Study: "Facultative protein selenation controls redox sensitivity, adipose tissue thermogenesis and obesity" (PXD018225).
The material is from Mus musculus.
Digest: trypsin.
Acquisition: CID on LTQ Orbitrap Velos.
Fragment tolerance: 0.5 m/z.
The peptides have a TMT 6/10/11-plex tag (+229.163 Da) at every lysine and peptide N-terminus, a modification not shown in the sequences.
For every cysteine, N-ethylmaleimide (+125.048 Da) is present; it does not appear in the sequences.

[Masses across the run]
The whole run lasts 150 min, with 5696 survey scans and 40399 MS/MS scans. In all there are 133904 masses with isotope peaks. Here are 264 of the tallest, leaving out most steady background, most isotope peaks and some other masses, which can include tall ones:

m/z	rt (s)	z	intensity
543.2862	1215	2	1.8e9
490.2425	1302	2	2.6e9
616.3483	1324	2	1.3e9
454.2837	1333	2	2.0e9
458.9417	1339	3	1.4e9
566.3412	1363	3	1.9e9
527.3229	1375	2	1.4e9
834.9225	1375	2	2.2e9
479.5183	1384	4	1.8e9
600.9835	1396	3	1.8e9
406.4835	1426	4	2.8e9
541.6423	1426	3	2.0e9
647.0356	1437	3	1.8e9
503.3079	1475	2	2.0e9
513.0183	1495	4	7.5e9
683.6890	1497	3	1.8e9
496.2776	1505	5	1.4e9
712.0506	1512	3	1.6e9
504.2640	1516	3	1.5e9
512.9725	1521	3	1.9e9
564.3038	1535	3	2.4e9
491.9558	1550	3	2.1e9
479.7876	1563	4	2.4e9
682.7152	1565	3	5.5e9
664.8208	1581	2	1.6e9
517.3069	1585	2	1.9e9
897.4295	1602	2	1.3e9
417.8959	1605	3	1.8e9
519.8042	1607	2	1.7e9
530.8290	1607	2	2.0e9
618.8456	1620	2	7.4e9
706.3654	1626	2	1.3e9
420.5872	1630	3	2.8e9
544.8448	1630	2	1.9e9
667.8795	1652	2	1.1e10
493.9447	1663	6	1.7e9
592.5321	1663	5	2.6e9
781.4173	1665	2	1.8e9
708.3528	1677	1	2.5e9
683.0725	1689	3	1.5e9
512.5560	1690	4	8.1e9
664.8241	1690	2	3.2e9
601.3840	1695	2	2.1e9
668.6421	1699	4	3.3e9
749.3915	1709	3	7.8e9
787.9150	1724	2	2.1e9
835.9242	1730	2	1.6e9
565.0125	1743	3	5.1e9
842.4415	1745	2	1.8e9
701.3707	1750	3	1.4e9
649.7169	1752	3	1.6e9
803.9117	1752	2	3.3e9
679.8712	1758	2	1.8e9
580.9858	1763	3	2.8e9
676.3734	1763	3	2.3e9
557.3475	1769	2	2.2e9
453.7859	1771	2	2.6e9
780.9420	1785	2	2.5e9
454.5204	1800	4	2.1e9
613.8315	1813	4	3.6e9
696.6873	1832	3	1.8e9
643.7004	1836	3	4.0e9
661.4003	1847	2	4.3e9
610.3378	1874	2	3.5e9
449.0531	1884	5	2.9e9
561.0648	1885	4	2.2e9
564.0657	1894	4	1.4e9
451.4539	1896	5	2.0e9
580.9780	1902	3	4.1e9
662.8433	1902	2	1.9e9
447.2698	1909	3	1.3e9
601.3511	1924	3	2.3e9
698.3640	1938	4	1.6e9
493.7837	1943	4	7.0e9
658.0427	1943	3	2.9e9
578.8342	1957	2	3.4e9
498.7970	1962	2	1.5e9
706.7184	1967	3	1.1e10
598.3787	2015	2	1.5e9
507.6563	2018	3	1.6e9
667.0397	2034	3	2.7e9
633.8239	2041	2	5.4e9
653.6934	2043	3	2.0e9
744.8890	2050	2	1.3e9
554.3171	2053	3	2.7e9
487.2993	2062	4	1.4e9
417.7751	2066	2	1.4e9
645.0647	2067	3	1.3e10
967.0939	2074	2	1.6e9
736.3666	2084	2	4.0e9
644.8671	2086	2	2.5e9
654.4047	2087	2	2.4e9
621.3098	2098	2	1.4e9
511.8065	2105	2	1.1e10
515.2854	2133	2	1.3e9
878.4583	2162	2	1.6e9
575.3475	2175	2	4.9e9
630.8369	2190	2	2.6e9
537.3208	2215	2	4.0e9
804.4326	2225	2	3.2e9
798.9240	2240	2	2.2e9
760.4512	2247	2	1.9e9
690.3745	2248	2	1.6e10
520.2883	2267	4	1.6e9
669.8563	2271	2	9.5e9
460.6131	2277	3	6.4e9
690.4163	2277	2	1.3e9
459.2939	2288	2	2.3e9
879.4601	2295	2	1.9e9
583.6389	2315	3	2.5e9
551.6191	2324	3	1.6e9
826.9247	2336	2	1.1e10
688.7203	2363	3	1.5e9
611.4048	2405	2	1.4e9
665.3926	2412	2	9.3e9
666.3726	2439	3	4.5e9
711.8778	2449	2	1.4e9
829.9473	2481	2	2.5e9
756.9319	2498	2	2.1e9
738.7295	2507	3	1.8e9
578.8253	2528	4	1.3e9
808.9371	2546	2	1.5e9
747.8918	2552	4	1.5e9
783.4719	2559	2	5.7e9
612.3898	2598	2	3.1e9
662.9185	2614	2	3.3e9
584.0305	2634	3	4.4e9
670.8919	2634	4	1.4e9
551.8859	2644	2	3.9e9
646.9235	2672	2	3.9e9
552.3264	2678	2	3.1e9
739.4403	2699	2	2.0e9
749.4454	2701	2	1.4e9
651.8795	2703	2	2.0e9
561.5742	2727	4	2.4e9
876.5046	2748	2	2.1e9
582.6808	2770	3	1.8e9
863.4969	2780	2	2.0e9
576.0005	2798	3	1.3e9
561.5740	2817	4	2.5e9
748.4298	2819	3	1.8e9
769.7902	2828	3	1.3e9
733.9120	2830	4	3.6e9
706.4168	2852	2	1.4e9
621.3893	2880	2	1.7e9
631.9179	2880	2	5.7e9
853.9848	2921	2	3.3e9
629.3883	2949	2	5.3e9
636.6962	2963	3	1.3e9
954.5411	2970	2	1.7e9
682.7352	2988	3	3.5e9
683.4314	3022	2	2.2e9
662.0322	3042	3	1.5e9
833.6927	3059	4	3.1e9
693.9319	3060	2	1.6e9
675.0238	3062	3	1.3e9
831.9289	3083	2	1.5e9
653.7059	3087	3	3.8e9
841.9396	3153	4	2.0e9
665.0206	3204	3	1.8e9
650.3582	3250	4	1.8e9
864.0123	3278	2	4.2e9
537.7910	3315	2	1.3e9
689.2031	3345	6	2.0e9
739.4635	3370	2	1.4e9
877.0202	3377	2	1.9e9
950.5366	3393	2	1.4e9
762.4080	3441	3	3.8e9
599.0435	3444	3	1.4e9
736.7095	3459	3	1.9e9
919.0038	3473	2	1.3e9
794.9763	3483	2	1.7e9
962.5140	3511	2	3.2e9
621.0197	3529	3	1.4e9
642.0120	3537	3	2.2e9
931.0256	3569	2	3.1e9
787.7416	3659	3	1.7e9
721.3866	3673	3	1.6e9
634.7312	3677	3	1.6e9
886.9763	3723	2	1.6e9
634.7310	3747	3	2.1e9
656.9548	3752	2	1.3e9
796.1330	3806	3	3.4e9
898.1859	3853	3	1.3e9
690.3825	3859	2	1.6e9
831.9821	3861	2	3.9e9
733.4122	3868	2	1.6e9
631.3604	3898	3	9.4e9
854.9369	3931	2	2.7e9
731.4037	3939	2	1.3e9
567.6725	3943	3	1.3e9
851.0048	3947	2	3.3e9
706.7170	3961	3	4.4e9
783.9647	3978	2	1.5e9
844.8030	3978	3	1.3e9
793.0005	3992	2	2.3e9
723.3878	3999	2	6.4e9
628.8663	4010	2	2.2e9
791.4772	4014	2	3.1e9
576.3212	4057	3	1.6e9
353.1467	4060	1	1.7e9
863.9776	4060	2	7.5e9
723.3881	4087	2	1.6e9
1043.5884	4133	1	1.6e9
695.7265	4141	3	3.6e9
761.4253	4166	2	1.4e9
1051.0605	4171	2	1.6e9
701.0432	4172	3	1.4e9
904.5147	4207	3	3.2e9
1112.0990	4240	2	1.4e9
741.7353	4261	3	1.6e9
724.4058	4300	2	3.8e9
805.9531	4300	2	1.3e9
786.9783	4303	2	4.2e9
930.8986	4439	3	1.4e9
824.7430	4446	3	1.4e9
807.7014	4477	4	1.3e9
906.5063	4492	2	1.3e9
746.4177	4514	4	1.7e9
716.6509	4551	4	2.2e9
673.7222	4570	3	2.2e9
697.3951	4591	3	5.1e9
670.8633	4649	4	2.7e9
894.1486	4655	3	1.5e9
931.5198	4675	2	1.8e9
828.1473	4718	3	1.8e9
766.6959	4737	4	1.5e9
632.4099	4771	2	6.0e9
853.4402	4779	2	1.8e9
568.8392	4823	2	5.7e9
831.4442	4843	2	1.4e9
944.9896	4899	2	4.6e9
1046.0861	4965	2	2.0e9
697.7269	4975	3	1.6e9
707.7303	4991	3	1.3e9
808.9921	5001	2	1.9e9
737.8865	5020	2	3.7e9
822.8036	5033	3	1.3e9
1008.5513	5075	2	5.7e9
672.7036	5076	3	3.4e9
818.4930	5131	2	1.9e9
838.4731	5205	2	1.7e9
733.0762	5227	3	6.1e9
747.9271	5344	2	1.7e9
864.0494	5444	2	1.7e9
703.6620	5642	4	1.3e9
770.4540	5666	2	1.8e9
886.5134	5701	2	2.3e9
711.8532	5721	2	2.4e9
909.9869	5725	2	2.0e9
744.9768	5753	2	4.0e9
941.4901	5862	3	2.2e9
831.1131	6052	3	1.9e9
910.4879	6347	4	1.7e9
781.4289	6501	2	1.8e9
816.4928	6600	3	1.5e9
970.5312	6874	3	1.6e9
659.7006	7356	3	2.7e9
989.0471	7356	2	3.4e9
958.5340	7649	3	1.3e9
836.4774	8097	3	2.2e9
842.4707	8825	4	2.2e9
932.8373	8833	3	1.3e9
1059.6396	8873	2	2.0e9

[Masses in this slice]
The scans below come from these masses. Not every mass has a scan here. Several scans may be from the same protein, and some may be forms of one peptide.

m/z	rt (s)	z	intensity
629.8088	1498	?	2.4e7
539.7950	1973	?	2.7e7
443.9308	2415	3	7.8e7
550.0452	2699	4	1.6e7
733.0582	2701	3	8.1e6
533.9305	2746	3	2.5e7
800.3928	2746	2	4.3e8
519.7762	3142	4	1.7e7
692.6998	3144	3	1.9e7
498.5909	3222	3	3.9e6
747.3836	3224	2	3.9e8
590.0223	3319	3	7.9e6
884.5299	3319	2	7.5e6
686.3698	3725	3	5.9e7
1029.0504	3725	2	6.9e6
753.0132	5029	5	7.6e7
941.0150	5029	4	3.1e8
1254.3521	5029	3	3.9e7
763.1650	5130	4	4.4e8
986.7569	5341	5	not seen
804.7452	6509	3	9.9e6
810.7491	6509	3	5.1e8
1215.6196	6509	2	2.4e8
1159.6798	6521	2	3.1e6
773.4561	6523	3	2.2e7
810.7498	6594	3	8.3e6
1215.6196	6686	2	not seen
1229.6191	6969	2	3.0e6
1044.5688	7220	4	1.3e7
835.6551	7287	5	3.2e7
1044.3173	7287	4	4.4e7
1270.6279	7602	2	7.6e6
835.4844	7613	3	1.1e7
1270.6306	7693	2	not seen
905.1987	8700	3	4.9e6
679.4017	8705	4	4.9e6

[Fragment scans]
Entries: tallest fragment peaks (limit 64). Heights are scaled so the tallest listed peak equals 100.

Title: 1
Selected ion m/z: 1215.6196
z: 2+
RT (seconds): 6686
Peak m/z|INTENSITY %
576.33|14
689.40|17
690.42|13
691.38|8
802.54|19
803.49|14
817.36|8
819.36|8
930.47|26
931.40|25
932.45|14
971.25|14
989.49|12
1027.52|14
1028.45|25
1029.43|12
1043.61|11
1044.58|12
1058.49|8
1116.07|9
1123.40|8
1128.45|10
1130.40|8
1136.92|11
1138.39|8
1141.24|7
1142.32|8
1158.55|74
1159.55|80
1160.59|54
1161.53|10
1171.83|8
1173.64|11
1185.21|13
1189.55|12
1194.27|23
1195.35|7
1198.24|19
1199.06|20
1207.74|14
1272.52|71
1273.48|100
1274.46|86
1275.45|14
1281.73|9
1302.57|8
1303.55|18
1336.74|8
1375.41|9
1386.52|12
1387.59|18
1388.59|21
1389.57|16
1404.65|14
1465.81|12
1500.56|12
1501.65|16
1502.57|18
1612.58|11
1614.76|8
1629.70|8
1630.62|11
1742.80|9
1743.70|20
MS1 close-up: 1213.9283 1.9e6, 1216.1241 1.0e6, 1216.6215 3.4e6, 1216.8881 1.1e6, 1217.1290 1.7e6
Fragment ions: 817.36 y6, 1027.52 y8, 1128.45 y9, 1272.52 y11, 1387.59 y12, 1500.56 y13, 576.33 b3, 689.40 b4, 802.54 b5, 1043.61 b7, 1158.55 b8, 1302.57 b10, 930.47 y7 or b6
ID: TNMLLQLDGSTPICEDIGR
Confidence: confident, 99%
Also possible: none close

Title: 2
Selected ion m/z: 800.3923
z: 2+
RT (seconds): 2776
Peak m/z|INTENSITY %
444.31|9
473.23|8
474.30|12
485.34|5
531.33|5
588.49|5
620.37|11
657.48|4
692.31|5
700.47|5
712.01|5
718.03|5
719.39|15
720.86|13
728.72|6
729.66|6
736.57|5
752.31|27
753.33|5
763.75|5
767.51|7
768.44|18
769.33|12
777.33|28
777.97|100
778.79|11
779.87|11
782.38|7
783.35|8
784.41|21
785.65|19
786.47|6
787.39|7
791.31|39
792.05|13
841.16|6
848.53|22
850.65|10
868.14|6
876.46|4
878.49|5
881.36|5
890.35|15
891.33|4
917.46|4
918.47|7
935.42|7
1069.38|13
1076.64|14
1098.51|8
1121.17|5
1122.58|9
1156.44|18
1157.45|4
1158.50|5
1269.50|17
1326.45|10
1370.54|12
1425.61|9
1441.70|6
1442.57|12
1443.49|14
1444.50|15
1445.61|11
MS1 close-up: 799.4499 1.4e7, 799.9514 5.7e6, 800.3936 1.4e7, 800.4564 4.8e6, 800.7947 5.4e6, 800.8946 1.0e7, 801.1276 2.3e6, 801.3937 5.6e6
Fragment ions: 752.31 y5, 881.36 y6, 1069.38 y8, 1156.44 y9, 1269.50 y10, 444.31 b2, 531.33 b3, 719.39 b5, 848.53 b6, 935.42 b7, 1098.51 b8, 1326.45 b9, 1425.61 b10, 917.46 b7-H2O, 918.47 b7-NH3, 791.31 prec-H2O++, 753.33 y5 13C, 1157.45 y9 13C
ID: TLSGMESYCVR
Confidence: confident, 99%
Also possible: none close

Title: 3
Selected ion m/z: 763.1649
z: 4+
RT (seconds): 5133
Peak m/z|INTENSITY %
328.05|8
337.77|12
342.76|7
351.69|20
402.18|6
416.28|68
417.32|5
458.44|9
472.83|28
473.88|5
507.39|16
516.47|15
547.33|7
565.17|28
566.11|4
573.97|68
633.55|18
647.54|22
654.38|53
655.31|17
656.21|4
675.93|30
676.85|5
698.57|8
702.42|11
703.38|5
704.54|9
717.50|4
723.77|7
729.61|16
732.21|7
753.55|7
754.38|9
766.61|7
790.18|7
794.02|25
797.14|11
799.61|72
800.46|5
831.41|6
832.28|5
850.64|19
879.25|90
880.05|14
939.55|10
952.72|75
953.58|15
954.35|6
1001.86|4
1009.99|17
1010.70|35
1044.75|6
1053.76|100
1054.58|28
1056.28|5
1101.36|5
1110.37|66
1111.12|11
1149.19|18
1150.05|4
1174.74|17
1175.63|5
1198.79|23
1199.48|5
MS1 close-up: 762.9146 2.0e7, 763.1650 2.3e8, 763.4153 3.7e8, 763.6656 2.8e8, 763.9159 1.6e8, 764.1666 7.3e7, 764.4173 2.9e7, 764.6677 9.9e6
Fragment ions: 702.42 y5, 351.69 y5++, 717.50 y19+++, 1149.19 y20++, 766.61 y20+++, 1198.79 y21++, 799.61 y21+++, 654.38 b4, 753.55 b5, 794.02 b13++, 1174.74 b20++, 416.28 a2, 1009.99 b17++ or y18-H2O++, 655.31 b4 13C, 703.38 y5 13C
ID: TLPIVFLAQVSGMNVFASRSFENHR
Confidence: tentative, 45%
Also possible: none of these (tentative, 55%)

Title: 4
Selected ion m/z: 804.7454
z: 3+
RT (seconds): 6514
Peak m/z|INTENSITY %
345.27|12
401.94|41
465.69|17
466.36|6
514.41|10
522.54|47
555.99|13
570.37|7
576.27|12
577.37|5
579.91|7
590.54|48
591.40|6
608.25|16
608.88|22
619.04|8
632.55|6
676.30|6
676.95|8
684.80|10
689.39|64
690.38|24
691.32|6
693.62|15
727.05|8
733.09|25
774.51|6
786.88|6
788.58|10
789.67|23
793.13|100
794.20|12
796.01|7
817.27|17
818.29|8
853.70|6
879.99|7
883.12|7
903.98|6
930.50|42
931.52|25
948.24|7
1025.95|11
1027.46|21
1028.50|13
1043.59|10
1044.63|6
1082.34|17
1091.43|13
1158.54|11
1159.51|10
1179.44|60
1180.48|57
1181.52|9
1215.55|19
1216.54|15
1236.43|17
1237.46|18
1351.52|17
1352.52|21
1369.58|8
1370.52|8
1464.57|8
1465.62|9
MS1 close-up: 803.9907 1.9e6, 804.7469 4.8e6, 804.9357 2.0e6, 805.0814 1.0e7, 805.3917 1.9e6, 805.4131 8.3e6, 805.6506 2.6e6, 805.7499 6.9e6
Compared with scan 1, this peptide measures about 18.01 Da lighter. The peaks in common include scan 1's b3, b4, b7, b8, y6 and y8. Shifted by that mass: that scan's y12 to 1369.58.
Fragment ions: 345.27 y3, 817.27 y6, 1027.46 y8, 514.41 y8++, 555.99 y9++, 1369.58 y12, 576.27 b3, 689.39 b4, 401.94 b5++, 1043.59 b7, 522.54 b7++, 1158.54 b8, 579.91 b8++, 1215.55 b9, 608.25 b9++, 693.62 b11++, 1091.43 b17++, 1352.52 y12-NH3, 676.30 y12-H2O++, 1465.62 y13-NH3, 789.67 b13-H2O++, 774.51 a5, 465.69 y7++ or b6++, 733.09 b12-H2O++ or y13-H2O++, 930.50 b6 or y7, 577.37 b3 13C, 690.38 b4 13C, 818.29 y6 13C, 1028.50 y8 13C, 1044.63 b7 13C, 1159.51 b8 13C, 1216.54 b9 13C
ID: TNMLLQLDGST[Dehydrated]PICEDIGR
Confidence: tentative, 60%
Also possible: TNMLLQLDGS[Dehydrated]TPICEDIGR (doubtful, 25%)
The site of the modification is ambiguous.

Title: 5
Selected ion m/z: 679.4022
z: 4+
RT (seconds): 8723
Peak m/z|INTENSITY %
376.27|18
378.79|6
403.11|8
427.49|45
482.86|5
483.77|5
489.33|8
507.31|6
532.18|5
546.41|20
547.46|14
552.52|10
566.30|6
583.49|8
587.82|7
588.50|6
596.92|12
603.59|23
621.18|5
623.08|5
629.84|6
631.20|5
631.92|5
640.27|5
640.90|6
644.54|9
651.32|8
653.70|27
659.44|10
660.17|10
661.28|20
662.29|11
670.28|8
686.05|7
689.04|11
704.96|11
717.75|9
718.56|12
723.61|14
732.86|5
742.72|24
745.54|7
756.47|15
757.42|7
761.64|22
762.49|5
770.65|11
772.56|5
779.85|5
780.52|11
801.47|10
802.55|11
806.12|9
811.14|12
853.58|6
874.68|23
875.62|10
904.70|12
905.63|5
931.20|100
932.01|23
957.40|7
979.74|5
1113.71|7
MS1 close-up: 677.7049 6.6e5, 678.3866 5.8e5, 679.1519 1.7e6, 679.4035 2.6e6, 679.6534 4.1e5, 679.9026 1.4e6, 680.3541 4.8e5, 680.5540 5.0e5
Fragment ions: 376.27 y1, 489.33 y2, 546.41 y3, 756.47 y5, 378.79 y5++, 853.58 y6, 427.49 y6++, 552.52 y8++, 644.54 y10++, 811.14 y13++, 801.47 b6, 770.65 b12++, 806.12 b13++, 874.68 b14++, 931.20 b15++, 979.74 b16++, 704.96 b11-H2O++, 659.44 y4 or b4, 761.64 y12++ or b12-H2O++, 757.42 y5 13C
ID: TISQAAYEVSFLAHIPPLGLK with an M+1 precursor
Confidence: confident, 99%
Also possible: none close

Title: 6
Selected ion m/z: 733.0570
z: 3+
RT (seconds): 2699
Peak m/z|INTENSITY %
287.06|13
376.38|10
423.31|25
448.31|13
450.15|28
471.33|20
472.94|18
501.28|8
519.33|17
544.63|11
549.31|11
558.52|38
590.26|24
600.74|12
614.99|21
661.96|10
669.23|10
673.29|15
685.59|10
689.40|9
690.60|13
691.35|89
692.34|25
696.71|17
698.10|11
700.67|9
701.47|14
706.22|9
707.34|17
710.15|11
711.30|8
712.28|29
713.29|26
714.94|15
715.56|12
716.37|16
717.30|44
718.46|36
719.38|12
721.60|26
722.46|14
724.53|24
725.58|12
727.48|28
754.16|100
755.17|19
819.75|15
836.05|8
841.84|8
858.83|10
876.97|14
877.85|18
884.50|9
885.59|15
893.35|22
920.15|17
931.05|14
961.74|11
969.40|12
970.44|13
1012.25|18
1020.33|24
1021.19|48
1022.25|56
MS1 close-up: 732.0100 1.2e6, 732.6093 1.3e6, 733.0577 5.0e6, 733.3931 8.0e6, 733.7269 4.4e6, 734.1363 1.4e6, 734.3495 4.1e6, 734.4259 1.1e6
Fragment ions: 691.35 y5, 969.40 y7, 920.15 y13++, 716.37 b2, 423.31 b3++, 472.94 b4++, 501.28 b5++, 558.52 b6++, 614.99 b7++, 696.71 b8++, 754.16 b9++, 819.75 b10++, 961.74 b12++, 1012.25 b13++, 673.29 y5-H2O, 692.34 y5 13C
ID: EKEVGNLYDMFHTR
Confidence: confident, 99%
Also possible: none close

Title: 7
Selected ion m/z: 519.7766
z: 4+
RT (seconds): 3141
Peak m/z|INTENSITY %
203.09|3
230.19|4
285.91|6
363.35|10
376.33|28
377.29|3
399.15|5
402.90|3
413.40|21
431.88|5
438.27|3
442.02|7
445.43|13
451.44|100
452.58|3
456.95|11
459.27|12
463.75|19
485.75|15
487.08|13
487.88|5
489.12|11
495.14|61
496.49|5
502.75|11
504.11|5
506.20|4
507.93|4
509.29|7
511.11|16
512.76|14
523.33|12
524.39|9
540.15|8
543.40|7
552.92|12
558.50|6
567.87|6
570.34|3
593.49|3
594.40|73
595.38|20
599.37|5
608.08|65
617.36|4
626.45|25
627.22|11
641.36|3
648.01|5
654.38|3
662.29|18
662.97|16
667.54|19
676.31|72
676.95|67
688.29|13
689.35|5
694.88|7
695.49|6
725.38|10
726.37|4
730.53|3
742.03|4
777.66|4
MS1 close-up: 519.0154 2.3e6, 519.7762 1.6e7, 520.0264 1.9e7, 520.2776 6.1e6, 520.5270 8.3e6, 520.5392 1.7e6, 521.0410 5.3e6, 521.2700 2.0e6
Fragment ions: 376.33 y1, 523.33 y2, 594.40 y3, 725.38 y4, 552.92 y7++, 626.45 y8++, 694.88 y9++, 463.75 y9+++, 730.53 y10++, 540.15 y12+++, 459.27 b2, 617.36 b4, 688.29 b5, 413.40 b6++, 487.08 b7++, 543.40 b8++, 608.08 b9++, 676.31 b10++, 451.44 b10+++, 742.03 b11++, 495.14 b11+++, 667.54 b10-H2O++, 377.29 y1 13C, 595.38 y3 13C, 689.35 b5 13C, 726.37 y4 13C
ID: NN[Deamidated]GTAHFLEHMAFK
Confidence: fairly confident, 85%
Also possible: N[Deamidated]NGTAHFLEHMAFK (doubtful, 15%)
The site of the modification is ambiguous.

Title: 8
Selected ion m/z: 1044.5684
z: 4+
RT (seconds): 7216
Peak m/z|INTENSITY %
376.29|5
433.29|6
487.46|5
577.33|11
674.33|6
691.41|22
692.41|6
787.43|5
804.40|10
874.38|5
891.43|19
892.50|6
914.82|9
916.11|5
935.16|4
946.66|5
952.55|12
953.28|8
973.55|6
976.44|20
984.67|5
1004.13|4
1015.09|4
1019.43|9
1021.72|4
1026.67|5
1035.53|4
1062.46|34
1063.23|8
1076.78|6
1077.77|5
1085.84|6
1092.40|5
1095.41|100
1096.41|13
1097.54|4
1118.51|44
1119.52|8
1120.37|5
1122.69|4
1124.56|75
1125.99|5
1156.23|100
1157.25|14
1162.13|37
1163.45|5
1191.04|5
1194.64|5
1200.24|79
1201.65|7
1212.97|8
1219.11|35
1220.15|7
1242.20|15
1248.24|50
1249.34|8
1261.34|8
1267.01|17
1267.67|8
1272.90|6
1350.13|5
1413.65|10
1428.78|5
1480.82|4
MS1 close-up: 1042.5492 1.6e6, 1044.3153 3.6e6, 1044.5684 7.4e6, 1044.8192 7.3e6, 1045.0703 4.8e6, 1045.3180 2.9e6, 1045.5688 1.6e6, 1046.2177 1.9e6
Fragment ions: 376.29 y1, 433.29 y2, 577.33 y4, 691.41 y5, 804.40 y6, 891.43 y7, 1350.13 y24++, 984.67 b14++, 914.82 b22+++, 952.55 b23+++, 976.44 b24+++, 1019.43 b25+++, 1062.46 b26+++, 1095.41 b27+++, 1124.56 b28+++, 1162.13 b29+++, 1248.24 b32+++, 1267.01 b33+++, 674.33 y5-NH3, 787.43 y6-NH3, 874.38 y7-NH3, 973.55 y8-NH3, 692.41 y5 13C, 892.50 y7 13C
ID: TIGTKPVAHIDQFTADMLGSAELAEEVSLNGSGK with an M+1 precursor
Confidence: fairly confident, 85%
Also possible: none of these (doubtful, 15%)

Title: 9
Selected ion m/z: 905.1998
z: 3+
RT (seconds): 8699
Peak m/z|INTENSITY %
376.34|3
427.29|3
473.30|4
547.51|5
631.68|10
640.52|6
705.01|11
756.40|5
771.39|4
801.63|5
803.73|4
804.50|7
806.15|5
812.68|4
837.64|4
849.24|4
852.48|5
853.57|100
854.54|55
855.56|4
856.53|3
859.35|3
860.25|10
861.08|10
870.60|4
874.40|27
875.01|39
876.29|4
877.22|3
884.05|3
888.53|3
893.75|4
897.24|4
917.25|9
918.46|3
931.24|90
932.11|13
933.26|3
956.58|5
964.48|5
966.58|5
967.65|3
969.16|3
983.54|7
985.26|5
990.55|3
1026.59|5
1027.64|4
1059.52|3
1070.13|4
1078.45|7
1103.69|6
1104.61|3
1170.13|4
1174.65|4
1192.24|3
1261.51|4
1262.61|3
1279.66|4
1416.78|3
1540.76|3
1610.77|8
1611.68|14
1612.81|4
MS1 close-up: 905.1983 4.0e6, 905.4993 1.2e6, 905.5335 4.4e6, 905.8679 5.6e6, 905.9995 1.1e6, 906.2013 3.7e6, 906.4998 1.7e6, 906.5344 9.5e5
Fragment ions: 376.34 y1, 756.40 y5, 853.57 y6, 966.58 y7, 1103.69 y8, 1192.24 y20++, 964.48 b7, 1279.66 b10, 1610.77 b13, 874.40 b14++, 931.24 b15++, 983.54 y16-H2O++, 705.01 b11-H2O++, 631.68 b10-H2O++ or b10-NH3++, 854.54 y6 13C, 967.65 y7 13C, 1104.61 y8 13C
ID: TISQAAYEVSFLAHIPPLGLK
Confidence: confident, 99%
Also possible: none close

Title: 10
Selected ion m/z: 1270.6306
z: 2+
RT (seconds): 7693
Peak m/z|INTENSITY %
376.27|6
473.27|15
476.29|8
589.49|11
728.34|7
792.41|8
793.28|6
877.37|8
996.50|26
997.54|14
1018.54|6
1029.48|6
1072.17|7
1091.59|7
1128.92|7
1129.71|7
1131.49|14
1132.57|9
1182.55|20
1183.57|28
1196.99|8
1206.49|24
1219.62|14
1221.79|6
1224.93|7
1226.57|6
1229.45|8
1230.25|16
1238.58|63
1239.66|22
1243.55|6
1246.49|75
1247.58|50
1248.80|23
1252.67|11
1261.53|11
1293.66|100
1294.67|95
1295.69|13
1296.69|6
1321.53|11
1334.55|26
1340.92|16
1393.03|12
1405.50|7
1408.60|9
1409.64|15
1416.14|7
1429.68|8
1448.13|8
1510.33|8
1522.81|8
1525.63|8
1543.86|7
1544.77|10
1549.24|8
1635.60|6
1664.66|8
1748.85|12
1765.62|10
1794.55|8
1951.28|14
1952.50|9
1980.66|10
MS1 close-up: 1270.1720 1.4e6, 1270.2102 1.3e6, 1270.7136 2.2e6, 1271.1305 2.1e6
Fragment ions: 376.27 y1, 473.27 y2, 877.37 y5, 1206.49 y9, 1321.53 y10, 1664.66 y12, 1765.62 y13, 476.29 b2, 589.49 b3, 1219.62 b7, 1334.55 b8, 1405.50 b9, 1794.55 b13, 1980.66 b14, 728.34 y4-H2O, 1635.60 a12, 1261.53 prec-H2O++
ID: VFIWTCDDASGNMWSPK
Confidence: fairly confident, 90%
Also possible: none close

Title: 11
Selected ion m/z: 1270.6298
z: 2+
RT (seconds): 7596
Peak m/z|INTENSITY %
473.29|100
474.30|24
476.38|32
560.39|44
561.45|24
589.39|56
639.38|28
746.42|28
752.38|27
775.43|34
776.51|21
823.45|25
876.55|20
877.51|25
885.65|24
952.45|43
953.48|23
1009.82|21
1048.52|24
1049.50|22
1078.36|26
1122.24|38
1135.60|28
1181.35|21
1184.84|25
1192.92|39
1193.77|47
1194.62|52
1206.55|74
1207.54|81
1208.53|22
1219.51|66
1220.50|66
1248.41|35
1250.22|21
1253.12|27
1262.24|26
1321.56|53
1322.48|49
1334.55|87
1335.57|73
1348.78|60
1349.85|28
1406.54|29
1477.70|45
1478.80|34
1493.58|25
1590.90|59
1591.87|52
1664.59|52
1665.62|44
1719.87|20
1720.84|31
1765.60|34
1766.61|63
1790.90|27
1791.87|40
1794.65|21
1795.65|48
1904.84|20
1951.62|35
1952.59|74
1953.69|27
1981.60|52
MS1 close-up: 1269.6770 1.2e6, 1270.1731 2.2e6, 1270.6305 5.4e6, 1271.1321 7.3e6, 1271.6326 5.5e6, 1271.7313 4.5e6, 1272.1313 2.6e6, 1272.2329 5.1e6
Same precursor as scan 10, but 2 min earlier. Recurring here: that scan's b8, b13, y2, y5, y9, y10, y12 and y13.
Fragment ions: 473.29 y2, 560.39 y3, 746.42 y4, 877.51 y5, 1048.52 y7, 1135.60 y8, 1206.55 y9, 1321.56 y10, 1664.59 y12, 1765.60 y13, 1951.62 y14, 476.38 b2, 589.39 b3, 775.43 b4, 876.55 b5, 1219.51 b7, 1334.55 b8, 1794.65 b13, 474.30 y2 13C, 776.51 b4 13C, 1322.48 y10 13C, 1335.57 b8 13C, 1665.62 y12 13C
ID: VFIWTCDDASGNMWSPK
Confidence: confident, 99%
Also possible: none close

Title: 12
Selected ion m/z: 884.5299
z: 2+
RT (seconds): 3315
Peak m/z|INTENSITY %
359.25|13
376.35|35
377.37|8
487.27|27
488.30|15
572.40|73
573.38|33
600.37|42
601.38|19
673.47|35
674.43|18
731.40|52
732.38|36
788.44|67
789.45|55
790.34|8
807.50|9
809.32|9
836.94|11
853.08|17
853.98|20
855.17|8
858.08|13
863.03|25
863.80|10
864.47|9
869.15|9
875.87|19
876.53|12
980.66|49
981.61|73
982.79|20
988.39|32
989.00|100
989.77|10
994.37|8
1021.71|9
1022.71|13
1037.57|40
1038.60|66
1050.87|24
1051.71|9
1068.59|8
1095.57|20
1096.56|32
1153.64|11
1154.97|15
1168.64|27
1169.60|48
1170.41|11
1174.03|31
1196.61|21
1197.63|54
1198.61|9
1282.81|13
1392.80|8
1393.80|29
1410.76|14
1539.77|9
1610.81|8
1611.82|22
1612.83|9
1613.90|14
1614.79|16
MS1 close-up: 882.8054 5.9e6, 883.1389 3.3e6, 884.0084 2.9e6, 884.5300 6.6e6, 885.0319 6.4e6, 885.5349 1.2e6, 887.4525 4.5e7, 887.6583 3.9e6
Fragment ions: 376.35 y1, 673.47 y4, 980.66 y7, 1037.57 y8, 1168.64 y9, 359.25 b1, 487.27 b2, 600.37 b3, 731.40 b4, 788.44 b5, 1095.57 b8, 1196.61 b9, 1392.80 b11, 572.40 y3 or a3, 377.37 y1 13C, 601.38 b3 13C, 674.43 y4 13C
ID: EQIMGPPITPVK
Confidence: confident, 99%
Also possible: none close

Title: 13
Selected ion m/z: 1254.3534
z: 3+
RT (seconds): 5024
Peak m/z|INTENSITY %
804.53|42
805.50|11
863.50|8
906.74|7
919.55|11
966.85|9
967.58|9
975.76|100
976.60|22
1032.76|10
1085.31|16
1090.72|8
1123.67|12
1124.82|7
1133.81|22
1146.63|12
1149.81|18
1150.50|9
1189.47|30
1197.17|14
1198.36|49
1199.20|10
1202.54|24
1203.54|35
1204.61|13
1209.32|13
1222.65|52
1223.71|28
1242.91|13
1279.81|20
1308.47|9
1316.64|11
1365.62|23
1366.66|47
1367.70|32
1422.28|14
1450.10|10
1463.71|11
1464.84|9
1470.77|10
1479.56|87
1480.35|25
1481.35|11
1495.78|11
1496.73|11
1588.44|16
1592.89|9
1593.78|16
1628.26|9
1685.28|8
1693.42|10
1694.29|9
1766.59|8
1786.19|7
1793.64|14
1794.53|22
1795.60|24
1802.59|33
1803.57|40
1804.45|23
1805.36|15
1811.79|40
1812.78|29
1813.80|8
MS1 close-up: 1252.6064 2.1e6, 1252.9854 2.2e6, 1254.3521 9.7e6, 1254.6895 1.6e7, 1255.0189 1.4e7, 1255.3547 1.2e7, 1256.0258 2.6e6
Fragment ions: 804.53 y5, 919.55 y6, 1146.63 y8, 1203.54 y9, 1316.64 y10, 1463.71 y11, 1592.89 y12, 975.76 y13++, 1133.81 y17++, 1198.36 y18++, 1450.10 y22++, 863.50 b3, 1123.67 b5, 1366.66 b7, 1495.78 b8, 1811.79 b12, 906.74 b12++, 1085.31 b13++, 1149.81 b14++, 1279.81 b16++, 1308.47 b17++, 1365.62 b18++, 1479.56 b20++, 1693.42 b24++, 805.50 y5 13C, 1124.82 b5 13C, 1204.61 y9 13C, 1367.70 b7 13C, 1464.84 y11 13C, 1496.73 b8 13C, 1812.78 b12 13C
ID: KFEFIQDESGGDKEFLGNLDNNSLK
Confidence: confident, 99%
Also possible: none close

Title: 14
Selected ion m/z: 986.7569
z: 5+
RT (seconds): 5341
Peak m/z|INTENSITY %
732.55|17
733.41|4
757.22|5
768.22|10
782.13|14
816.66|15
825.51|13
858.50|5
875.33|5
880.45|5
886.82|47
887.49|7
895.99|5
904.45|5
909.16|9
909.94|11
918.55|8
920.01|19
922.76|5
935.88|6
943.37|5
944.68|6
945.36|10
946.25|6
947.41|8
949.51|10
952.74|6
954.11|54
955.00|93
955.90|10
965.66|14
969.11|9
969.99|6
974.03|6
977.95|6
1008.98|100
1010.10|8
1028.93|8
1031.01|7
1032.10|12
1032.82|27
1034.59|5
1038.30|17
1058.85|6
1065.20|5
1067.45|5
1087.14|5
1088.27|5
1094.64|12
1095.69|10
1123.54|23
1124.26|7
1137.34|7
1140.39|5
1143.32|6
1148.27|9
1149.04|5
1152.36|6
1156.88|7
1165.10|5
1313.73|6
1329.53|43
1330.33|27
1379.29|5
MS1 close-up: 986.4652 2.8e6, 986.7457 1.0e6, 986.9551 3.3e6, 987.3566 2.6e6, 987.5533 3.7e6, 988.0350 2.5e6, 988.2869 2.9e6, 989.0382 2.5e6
Fragment ions: 1329.53 y18++, 886.82 y18+++, 1008.98 y22+++, 1094.64 y24+++, 880.45 b6, 732.55 b11++, 782.13 b12++, 825.51 b13++, 954.11 b15++, 1038.30 b17++ or y12++, 1123.54 y5 or y25+++
ID: INNAHTIGCNAVSWAPAVVPGSLIDQPSGQKPNYIKK
Confidence: fairly confident, 90%
Also possible: none close

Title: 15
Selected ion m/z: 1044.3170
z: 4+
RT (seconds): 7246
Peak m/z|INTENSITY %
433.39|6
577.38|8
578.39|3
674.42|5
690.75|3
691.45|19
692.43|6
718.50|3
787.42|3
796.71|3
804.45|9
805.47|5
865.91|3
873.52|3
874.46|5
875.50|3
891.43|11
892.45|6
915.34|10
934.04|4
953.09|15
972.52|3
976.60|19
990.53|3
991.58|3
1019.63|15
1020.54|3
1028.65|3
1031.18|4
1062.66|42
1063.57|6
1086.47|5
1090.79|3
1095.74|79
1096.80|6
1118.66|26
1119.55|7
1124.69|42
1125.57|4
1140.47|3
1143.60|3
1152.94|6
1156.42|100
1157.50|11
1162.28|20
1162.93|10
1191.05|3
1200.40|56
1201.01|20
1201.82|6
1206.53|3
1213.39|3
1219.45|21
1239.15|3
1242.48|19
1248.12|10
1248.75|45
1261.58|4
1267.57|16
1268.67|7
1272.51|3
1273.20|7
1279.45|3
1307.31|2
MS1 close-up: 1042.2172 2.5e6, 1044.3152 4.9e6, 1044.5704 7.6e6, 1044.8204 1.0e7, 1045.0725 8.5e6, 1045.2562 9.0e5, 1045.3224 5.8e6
Fragment ions: 433.39 y2, 577.38 y4, 691.45 y5, 804.45 y6, 891.43 y7, 990.53 y8, 1248.75 y10, 1307.31 b21++, 976.60 b24+++, 1019.63 b25+++, 1062.66 b26+++, 1124.69 b28+++, 1162.28 b29+++, 1248.12 b32+++, 674.42 y5-NH3, 873.52 y7-H2O, 972.52 y8-H2O, 692.43 y5 13C, 805.47 y6 13C, 892.45 y7 13C
ID: TIGTKPVAHIDQFTADMLGSAELAEEVSLNGSGK
Confidence: fairly confident, 90%
Also possible: none close

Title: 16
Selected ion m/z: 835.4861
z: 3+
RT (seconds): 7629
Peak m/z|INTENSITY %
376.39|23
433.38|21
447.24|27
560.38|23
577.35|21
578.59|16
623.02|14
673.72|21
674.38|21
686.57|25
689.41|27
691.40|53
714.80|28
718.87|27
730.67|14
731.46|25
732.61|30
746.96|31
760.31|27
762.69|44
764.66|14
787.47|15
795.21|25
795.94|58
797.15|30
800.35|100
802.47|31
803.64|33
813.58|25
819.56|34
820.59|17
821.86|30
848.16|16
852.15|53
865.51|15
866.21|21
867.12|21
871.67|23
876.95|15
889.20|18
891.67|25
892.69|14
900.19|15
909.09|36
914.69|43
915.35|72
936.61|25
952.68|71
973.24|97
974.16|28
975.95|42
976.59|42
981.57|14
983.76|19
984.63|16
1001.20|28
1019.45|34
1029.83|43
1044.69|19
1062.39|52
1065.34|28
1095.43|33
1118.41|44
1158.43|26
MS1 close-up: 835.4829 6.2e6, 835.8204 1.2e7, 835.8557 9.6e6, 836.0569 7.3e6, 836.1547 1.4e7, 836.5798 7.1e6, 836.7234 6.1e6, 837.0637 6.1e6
Fragment ions: 376.39 y1, 447.24 y2, 560.38 y3, 689.41 y4, 802.47 y5, 1044.69 y7, 762.69 y10++, 975.95 y16++, 981.57 b9, 852.15 b14++, 973.24 b16++, 1029.83 b17++, 1065.34 b18++
ID: IVLAAAGGVCHNELLELAK
Confidence: confident, 99%
Also possible: none close

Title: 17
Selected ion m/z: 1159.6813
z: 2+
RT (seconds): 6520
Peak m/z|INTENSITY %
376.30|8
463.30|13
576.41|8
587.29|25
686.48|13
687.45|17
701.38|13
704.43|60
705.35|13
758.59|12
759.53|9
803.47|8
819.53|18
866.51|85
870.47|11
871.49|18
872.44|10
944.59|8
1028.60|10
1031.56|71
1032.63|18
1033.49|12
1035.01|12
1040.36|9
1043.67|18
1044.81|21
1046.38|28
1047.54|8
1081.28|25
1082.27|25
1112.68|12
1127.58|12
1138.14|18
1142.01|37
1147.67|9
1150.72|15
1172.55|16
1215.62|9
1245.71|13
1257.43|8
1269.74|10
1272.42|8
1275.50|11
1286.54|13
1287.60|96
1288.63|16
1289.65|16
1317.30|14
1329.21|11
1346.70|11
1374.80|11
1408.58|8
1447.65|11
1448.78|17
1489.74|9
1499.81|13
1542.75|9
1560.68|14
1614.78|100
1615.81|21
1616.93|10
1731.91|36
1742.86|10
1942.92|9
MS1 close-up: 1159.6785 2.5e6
Fragment ions: 376.30 y1, 463.30 y2, 576.41 y3, 704.43 y4, 819.53 y5, 1031.56 y7, 1275.50 y9, 1374.80 y10, 1731.91 y11, 866.51 y11++, 587.29 b3, 944.59 b4, 1043.67 b5, 1172.55 b6, 1287.60 b7, 1499.81 b9, 1614.78 b10, 1742.86 b11, 1942.92 b13, 686.48 y4-H2O, 687.45 y4-NH3, 1269.74 b7-H2O, 1150.72 prec-H2O++, 705.35 y4 13C, 1032.63 y7 13C, 1288.63 b7 13C, 1615.81 b10 13C
ID: LEDKVEDLVDQLSK
Confidence: confident, 99%
Also possible: none close

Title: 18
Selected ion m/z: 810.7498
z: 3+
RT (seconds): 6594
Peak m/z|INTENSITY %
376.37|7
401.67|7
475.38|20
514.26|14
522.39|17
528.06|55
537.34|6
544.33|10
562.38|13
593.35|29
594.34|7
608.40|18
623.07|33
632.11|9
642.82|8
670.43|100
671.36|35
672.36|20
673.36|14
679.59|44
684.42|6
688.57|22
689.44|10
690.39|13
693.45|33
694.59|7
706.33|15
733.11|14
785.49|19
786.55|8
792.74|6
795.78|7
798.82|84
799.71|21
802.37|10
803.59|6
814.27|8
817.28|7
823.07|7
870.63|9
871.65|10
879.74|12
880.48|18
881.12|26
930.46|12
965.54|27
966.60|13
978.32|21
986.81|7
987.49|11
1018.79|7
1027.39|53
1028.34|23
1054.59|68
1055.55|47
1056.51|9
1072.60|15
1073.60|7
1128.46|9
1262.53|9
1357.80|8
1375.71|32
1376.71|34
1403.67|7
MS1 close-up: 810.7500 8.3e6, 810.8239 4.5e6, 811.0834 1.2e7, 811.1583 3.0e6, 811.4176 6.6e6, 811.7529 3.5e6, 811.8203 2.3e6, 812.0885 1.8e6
Same neutral mass as scan 1, at another charge, but 2 min earlier. The peaks in common include that scan's b5, y6 and y8.
Fragment ions: 817.28 y6, 1027.39 y8, 514.26 y8++, 871.65 y15++, 802.37 b5, 1403.67 b11, 785.49 b5-NH3, 642.82 b10-H2O++, 693.45 b11-H2O++, 798.82 b13-H2O++, 608.40 y10++ or b9++, 930.46 y7 or b6, 1128.46 y9 or b18++, 786.55 b5-NH3 13C, 1028.34 y8 13C
ID: TNMLLQLDGSTPICEDIGR
Confidence: fairly confident, 90%
Also possible: none close

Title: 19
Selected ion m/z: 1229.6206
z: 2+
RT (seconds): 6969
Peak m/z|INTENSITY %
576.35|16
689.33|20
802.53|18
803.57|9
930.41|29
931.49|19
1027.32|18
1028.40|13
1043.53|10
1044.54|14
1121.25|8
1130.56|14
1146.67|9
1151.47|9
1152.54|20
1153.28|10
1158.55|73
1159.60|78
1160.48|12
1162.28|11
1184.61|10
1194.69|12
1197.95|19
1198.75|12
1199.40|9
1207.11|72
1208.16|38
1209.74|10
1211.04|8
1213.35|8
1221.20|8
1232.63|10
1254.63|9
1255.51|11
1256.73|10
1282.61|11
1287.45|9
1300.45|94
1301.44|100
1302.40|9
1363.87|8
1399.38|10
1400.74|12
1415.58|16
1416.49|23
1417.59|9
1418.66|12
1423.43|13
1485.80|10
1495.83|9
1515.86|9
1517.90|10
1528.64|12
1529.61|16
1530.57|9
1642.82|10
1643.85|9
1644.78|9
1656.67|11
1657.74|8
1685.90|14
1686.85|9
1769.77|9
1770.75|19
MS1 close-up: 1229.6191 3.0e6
Compared with scan 1, this peptide measures about 28.00 Da heavier. The peaks in common include that scan's b3, b4, b5, b7, b8 and y8. Moved by the same mass: scan 1's y11 to 1300.45, y12 to 1415.58.
Fragment ions: 1027.32 y8, 1300.45 y11, 1415.58 y12, 1656.67 y14, 1769.77 y15, 576.35 b3, 689.33 b4, 802.53 b5, 1043.53 b7, 1158.55 b8, 1282.61 y11-H2O, 1130.56 a8, 930.41 y7 or b6, 1528.64 y13 or b12, 803.57 b5 13C, 1028.40 y8 13C, 1657.74 y14 13C
ID: TNMLLQLDGST[Formyl]PICEDIGR
Confidence: tentative, 50%
Also possible: TNMLLQLDGS[Formyl]TPICEDIGR (doubtful, 35%); none of these (doubtful, 15%)
The site of the modification is ambiguous.

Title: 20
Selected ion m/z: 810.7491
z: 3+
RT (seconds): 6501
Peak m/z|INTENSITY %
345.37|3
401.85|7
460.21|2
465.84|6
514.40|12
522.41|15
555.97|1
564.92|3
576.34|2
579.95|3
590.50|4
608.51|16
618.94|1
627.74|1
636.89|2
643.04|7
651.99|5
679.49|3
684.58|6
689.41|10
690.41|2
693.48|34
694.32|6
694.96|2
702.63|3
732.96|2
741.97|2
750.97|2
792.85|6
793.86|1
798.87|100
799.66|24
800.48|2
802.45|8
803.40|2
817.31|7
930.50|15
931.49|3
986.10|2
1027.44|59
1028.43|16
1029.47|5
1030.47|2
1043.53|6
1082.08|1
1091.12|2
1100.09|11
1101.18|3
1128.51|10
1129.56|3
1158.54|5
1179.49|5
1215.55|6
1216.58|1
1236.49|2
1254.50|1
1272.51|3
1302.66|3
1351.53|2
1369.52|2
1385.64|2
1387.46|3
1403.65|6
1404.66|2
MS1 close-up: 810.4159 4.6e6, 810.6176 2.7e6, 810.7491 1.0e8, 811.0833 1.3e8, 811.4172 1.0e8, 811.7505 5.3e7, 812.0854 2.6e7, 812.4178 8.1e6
The same neutral mass as scan 1, in a different charge state, but 3 min earlier. Recurring here: that scan's b5, b8, b10, y6, y8, y9, y11 and y12.
Fragment ions: 460.21 y4, 817.31 y6, 1027.44 y8, 514.40 y8++, 1128.51 y9, 564.92 y9++, 1272.51 y11, 1387.46 y12, 576.34 b3, 689.41 b4, 802.45 b5, 522.41 b7++, 1158.54 b8, 1302.66 b10, 651.99 b10++, 1403.65 b11, 1100.09 b17++, 693.48 b11-H2O++, 798.87 b13-H2O++, 608.51 y10++ or b9++, 930.50 b6 or y7, 690.41 b4 13C, 803.40 b5 13C, 1028.43 y8 13C, 1129.56 y9 13C, 1404.66 b11 13C
ID: TNMLLQLDGSTPICEDIGR
Confidence: confident, 99%
Also possible: none close

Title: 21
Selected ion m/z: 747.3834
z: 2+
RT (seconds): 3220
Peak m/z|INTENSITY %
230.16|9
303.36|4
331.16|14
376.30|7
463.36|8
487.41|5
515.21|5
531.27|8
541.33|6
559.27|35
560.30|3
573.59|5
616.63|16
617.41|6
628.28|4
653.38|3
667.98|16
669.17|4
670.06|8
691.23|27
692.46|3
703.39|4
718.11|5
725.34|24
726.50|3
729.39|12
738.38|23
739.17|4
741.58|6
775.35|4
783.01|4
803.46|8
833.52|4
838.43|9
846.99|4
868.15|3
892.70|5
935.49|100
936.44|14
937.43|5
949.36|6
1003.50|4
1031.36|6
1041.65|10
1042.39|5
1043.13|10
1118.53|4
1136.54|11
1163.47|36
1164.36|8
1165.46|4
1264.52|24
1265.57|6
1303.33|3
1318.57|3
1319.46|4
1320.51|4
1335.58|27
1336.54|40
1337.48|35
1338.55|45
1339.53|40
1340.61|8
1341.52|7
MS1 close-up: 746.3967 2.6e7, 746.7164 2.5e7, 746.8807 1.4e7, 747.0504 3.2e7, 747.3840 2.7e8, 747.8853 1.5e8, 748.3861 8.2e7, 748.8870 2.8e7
Fragment ions: 376.30 y1, 463.36 y2, 691.23 y3, 838.43 y4, 935.49 y5, 1163.47 y6, 331.16 b1, 559.27 b2, 803.46 b4, 1031.36 b5, 1118.53 b6, 541.33 b2-H2O, 531.27 a2, 628.28 a3, 775.35 a4, 1003.50 a5, 738.38 prec-H2O++, 560.30 b2 13C, 936.44 y5 13C, 1164.36 y6 13C
ID: TCPFCSK
Confidence: confident, 99%
Also possible: none close

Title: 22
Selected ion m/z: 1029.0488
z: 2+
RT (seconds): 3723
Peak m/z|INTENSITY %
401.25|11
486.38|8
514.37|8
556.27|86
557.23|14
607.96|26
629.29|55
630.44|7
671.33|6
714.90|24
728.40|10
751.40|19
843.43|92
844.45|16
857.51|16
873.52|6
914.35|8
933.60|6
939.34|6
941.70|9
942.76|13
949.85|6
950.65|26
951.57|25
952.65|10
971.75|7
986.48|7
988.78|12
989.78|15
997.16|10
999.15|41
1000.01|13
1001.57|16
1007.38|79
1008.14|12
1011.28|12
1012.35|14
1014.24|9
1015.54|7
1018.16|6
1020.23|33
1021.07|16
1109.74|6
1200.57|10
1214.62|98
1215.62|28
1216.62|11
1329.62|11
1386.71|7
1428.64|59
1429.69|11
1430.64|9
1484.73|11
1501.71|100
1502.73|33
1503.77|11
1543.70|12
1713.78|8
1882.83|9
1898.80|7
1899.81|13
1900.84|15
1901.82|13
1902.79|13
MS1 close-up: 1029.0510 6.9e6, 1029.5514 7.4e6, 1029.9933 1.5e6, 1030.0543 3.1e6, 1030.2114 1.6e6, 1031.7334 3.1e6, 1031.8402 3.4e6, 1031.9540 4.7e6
Fragment ions: 556.27 y4, 671.33 y5, 1214.62 y7, 607.96 y7++, 1329.62 y8, 1428.64 y9, 714.90 y9++, 1543.70 y10, 1713.78 y12, 401.25 b2, 514.37 b3, 629.29 b4, 728.40 b5, 843.43 b6, 1200.57 b7, 1386.71 b8, 1501.71 b9, 751.40 b9++, 1882.83 b12, 1484.73 b9-NH3, 486.38 a3, 857.51 y6 or y12++, 1020.23 prec-H2O++, 557.23 y4 13C, 630.44 b4 13C, 844.45 b6 13C, 1215.62 y7 13C, 1429.69 y9 13C, 1502.73 b9 13C
ID: NGIDVDKWDYFAR
Confidence: confident, 99%
Also possible: none close

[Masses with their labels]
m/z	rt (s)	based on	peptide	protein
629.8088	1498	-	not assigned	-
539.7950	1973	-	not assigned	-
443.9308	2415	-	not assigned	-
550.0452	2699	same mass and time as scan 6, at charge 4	EKEVGNLYDMFHTR	Samhd1
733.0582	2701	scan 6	EKEVGNLYDMFHTR	Samhd1
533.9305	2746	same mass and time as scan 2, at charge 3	TLSGMESYCVR	Cct4
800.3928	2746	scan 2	TLSGMESYCVR	Cct4
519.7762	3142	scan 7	NN[Deamidated]GTAHFLEHMAFK (site uncertain)	Pmpcb
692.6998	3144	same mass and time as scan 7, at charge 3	NN[Deamidated]GTAHFLEHMAFK (site uncertain)	Pmpcb
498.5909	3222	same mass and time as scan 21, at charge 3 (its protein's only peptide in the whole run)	TCPFCSK	Ptges2 (rests on one peptide)
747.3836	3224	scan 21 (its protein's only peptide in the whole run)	TCPFCSK	Ptges2 (rests on one peptide)
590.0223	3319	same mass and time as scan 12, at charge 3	EQIMGPPITPVK	Samhd1
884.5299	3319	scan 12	EQIMGPPITPVK	Samhd1
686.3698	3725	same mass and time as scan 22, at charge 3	NGIDVDKWDYFAR	Samhd1
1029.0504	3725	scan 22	NGIDVDKWDYFAR	Samhd1
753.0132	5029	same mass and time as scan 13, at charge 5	KFEFIQDESGGDKEFLGNLDNNSLK	Mfge8
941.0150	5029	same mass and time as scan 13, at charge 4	KFEFIQDESGGDKEFLGNLDNNSLK	Mfge8
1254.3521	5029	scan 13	KFEFIQDESGGDKEFLGNLDNNSLK	Mfge8
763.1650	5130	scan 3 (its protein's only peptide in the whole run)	TLPIVFLAQVSGMNVFASRSFENHR (only a guess)	Sfxn4, if the peptide is right (rests on one peptide)
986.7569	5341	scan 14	INNAHTIGCNAVSWAPAVVPGSLIDQPSGQKPNYIKK	Sec13
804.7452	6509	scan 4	TNMLLQLDGST[Dehydrated]PICEDIGR (site uncertain)	Pmpcb
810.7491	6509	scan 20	TNMLLQLDGSTPICEDIGR	Pmpcb
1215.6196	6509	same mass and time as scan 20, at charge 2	TNMLLQLDGSTPICEDIGR	Pmpcb
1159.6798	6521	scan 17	LEDKVEDLVDQLSK	Trip11
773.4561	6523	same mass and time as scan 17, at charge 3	LEDKVEDLVDQLSK	Trip11
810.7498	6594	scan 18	TNMLLQLDGSTPICEDIGR	Pmpcb
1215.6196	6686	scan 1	TNMLLQLDGSTPICEDIGR	Pmpcb
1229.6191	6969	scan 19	TNMLLQLDGST[Formyl]PICEDIGR (site uncertain)	Pmpcb
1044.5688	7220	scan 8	TIGTKPVAHIDQFTADMLGSAELAEEVSLNGSGK with an M+1 precursor	Cct4
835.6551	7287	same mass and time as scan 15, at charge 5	TIGTKPVAHIDQFTADMLGSAELAEEVSLNGSGK	Cct4
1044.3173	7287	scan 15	TIGTKPVAHIDQFTADMLGSAELAEEVSLNGSGK	Cct4
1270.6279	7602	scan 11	VFIWTCDDASGNMWSPK	Sec13
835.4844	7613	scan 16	IVLAAAGGVCHNELLELAK	Pmpcb
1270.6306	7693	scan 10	VFIWTCDDASGNMWSPK	Sec13
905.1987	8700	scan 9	TISQAAYEVSFLAHIPPLGLK	Man2a1
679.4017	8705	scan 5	TISQAAYEVSFLAHIPPLGLK with an M+1 precursor	Man2a1

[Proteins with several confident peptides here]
- Scans 1, 4, 7, 16, 18, 19 and 20: 3 peptides of Mitochondrial-processing peptidase subunit beta (Pmpcb, Q9CXT8). These scans cover residues 96-109, 239-257 and 406-424 of its 489 residues.
- Scans 2, 8 and 15: 2 peptides of T-complex protein 1 subunit delta (Cct4, P80315). These scans cover residues 339-372 and 442-452 of its 539 residues.
- Scans 6, 12 and 22: 3 peptides of Deoxynucleoside triphosphate triphosphohydrolase SAMHD1 (Samhd1, Q60710). These scans cover residues 302-313, 338-350 and 396-409 of its 658 residues.
- Scans 10, 11 and 14: 2 peptides of Protein SEC13 homolog (Sec13, Q9D1M0). These scans cover residues 145-181 and 240-256 of its 322 residues.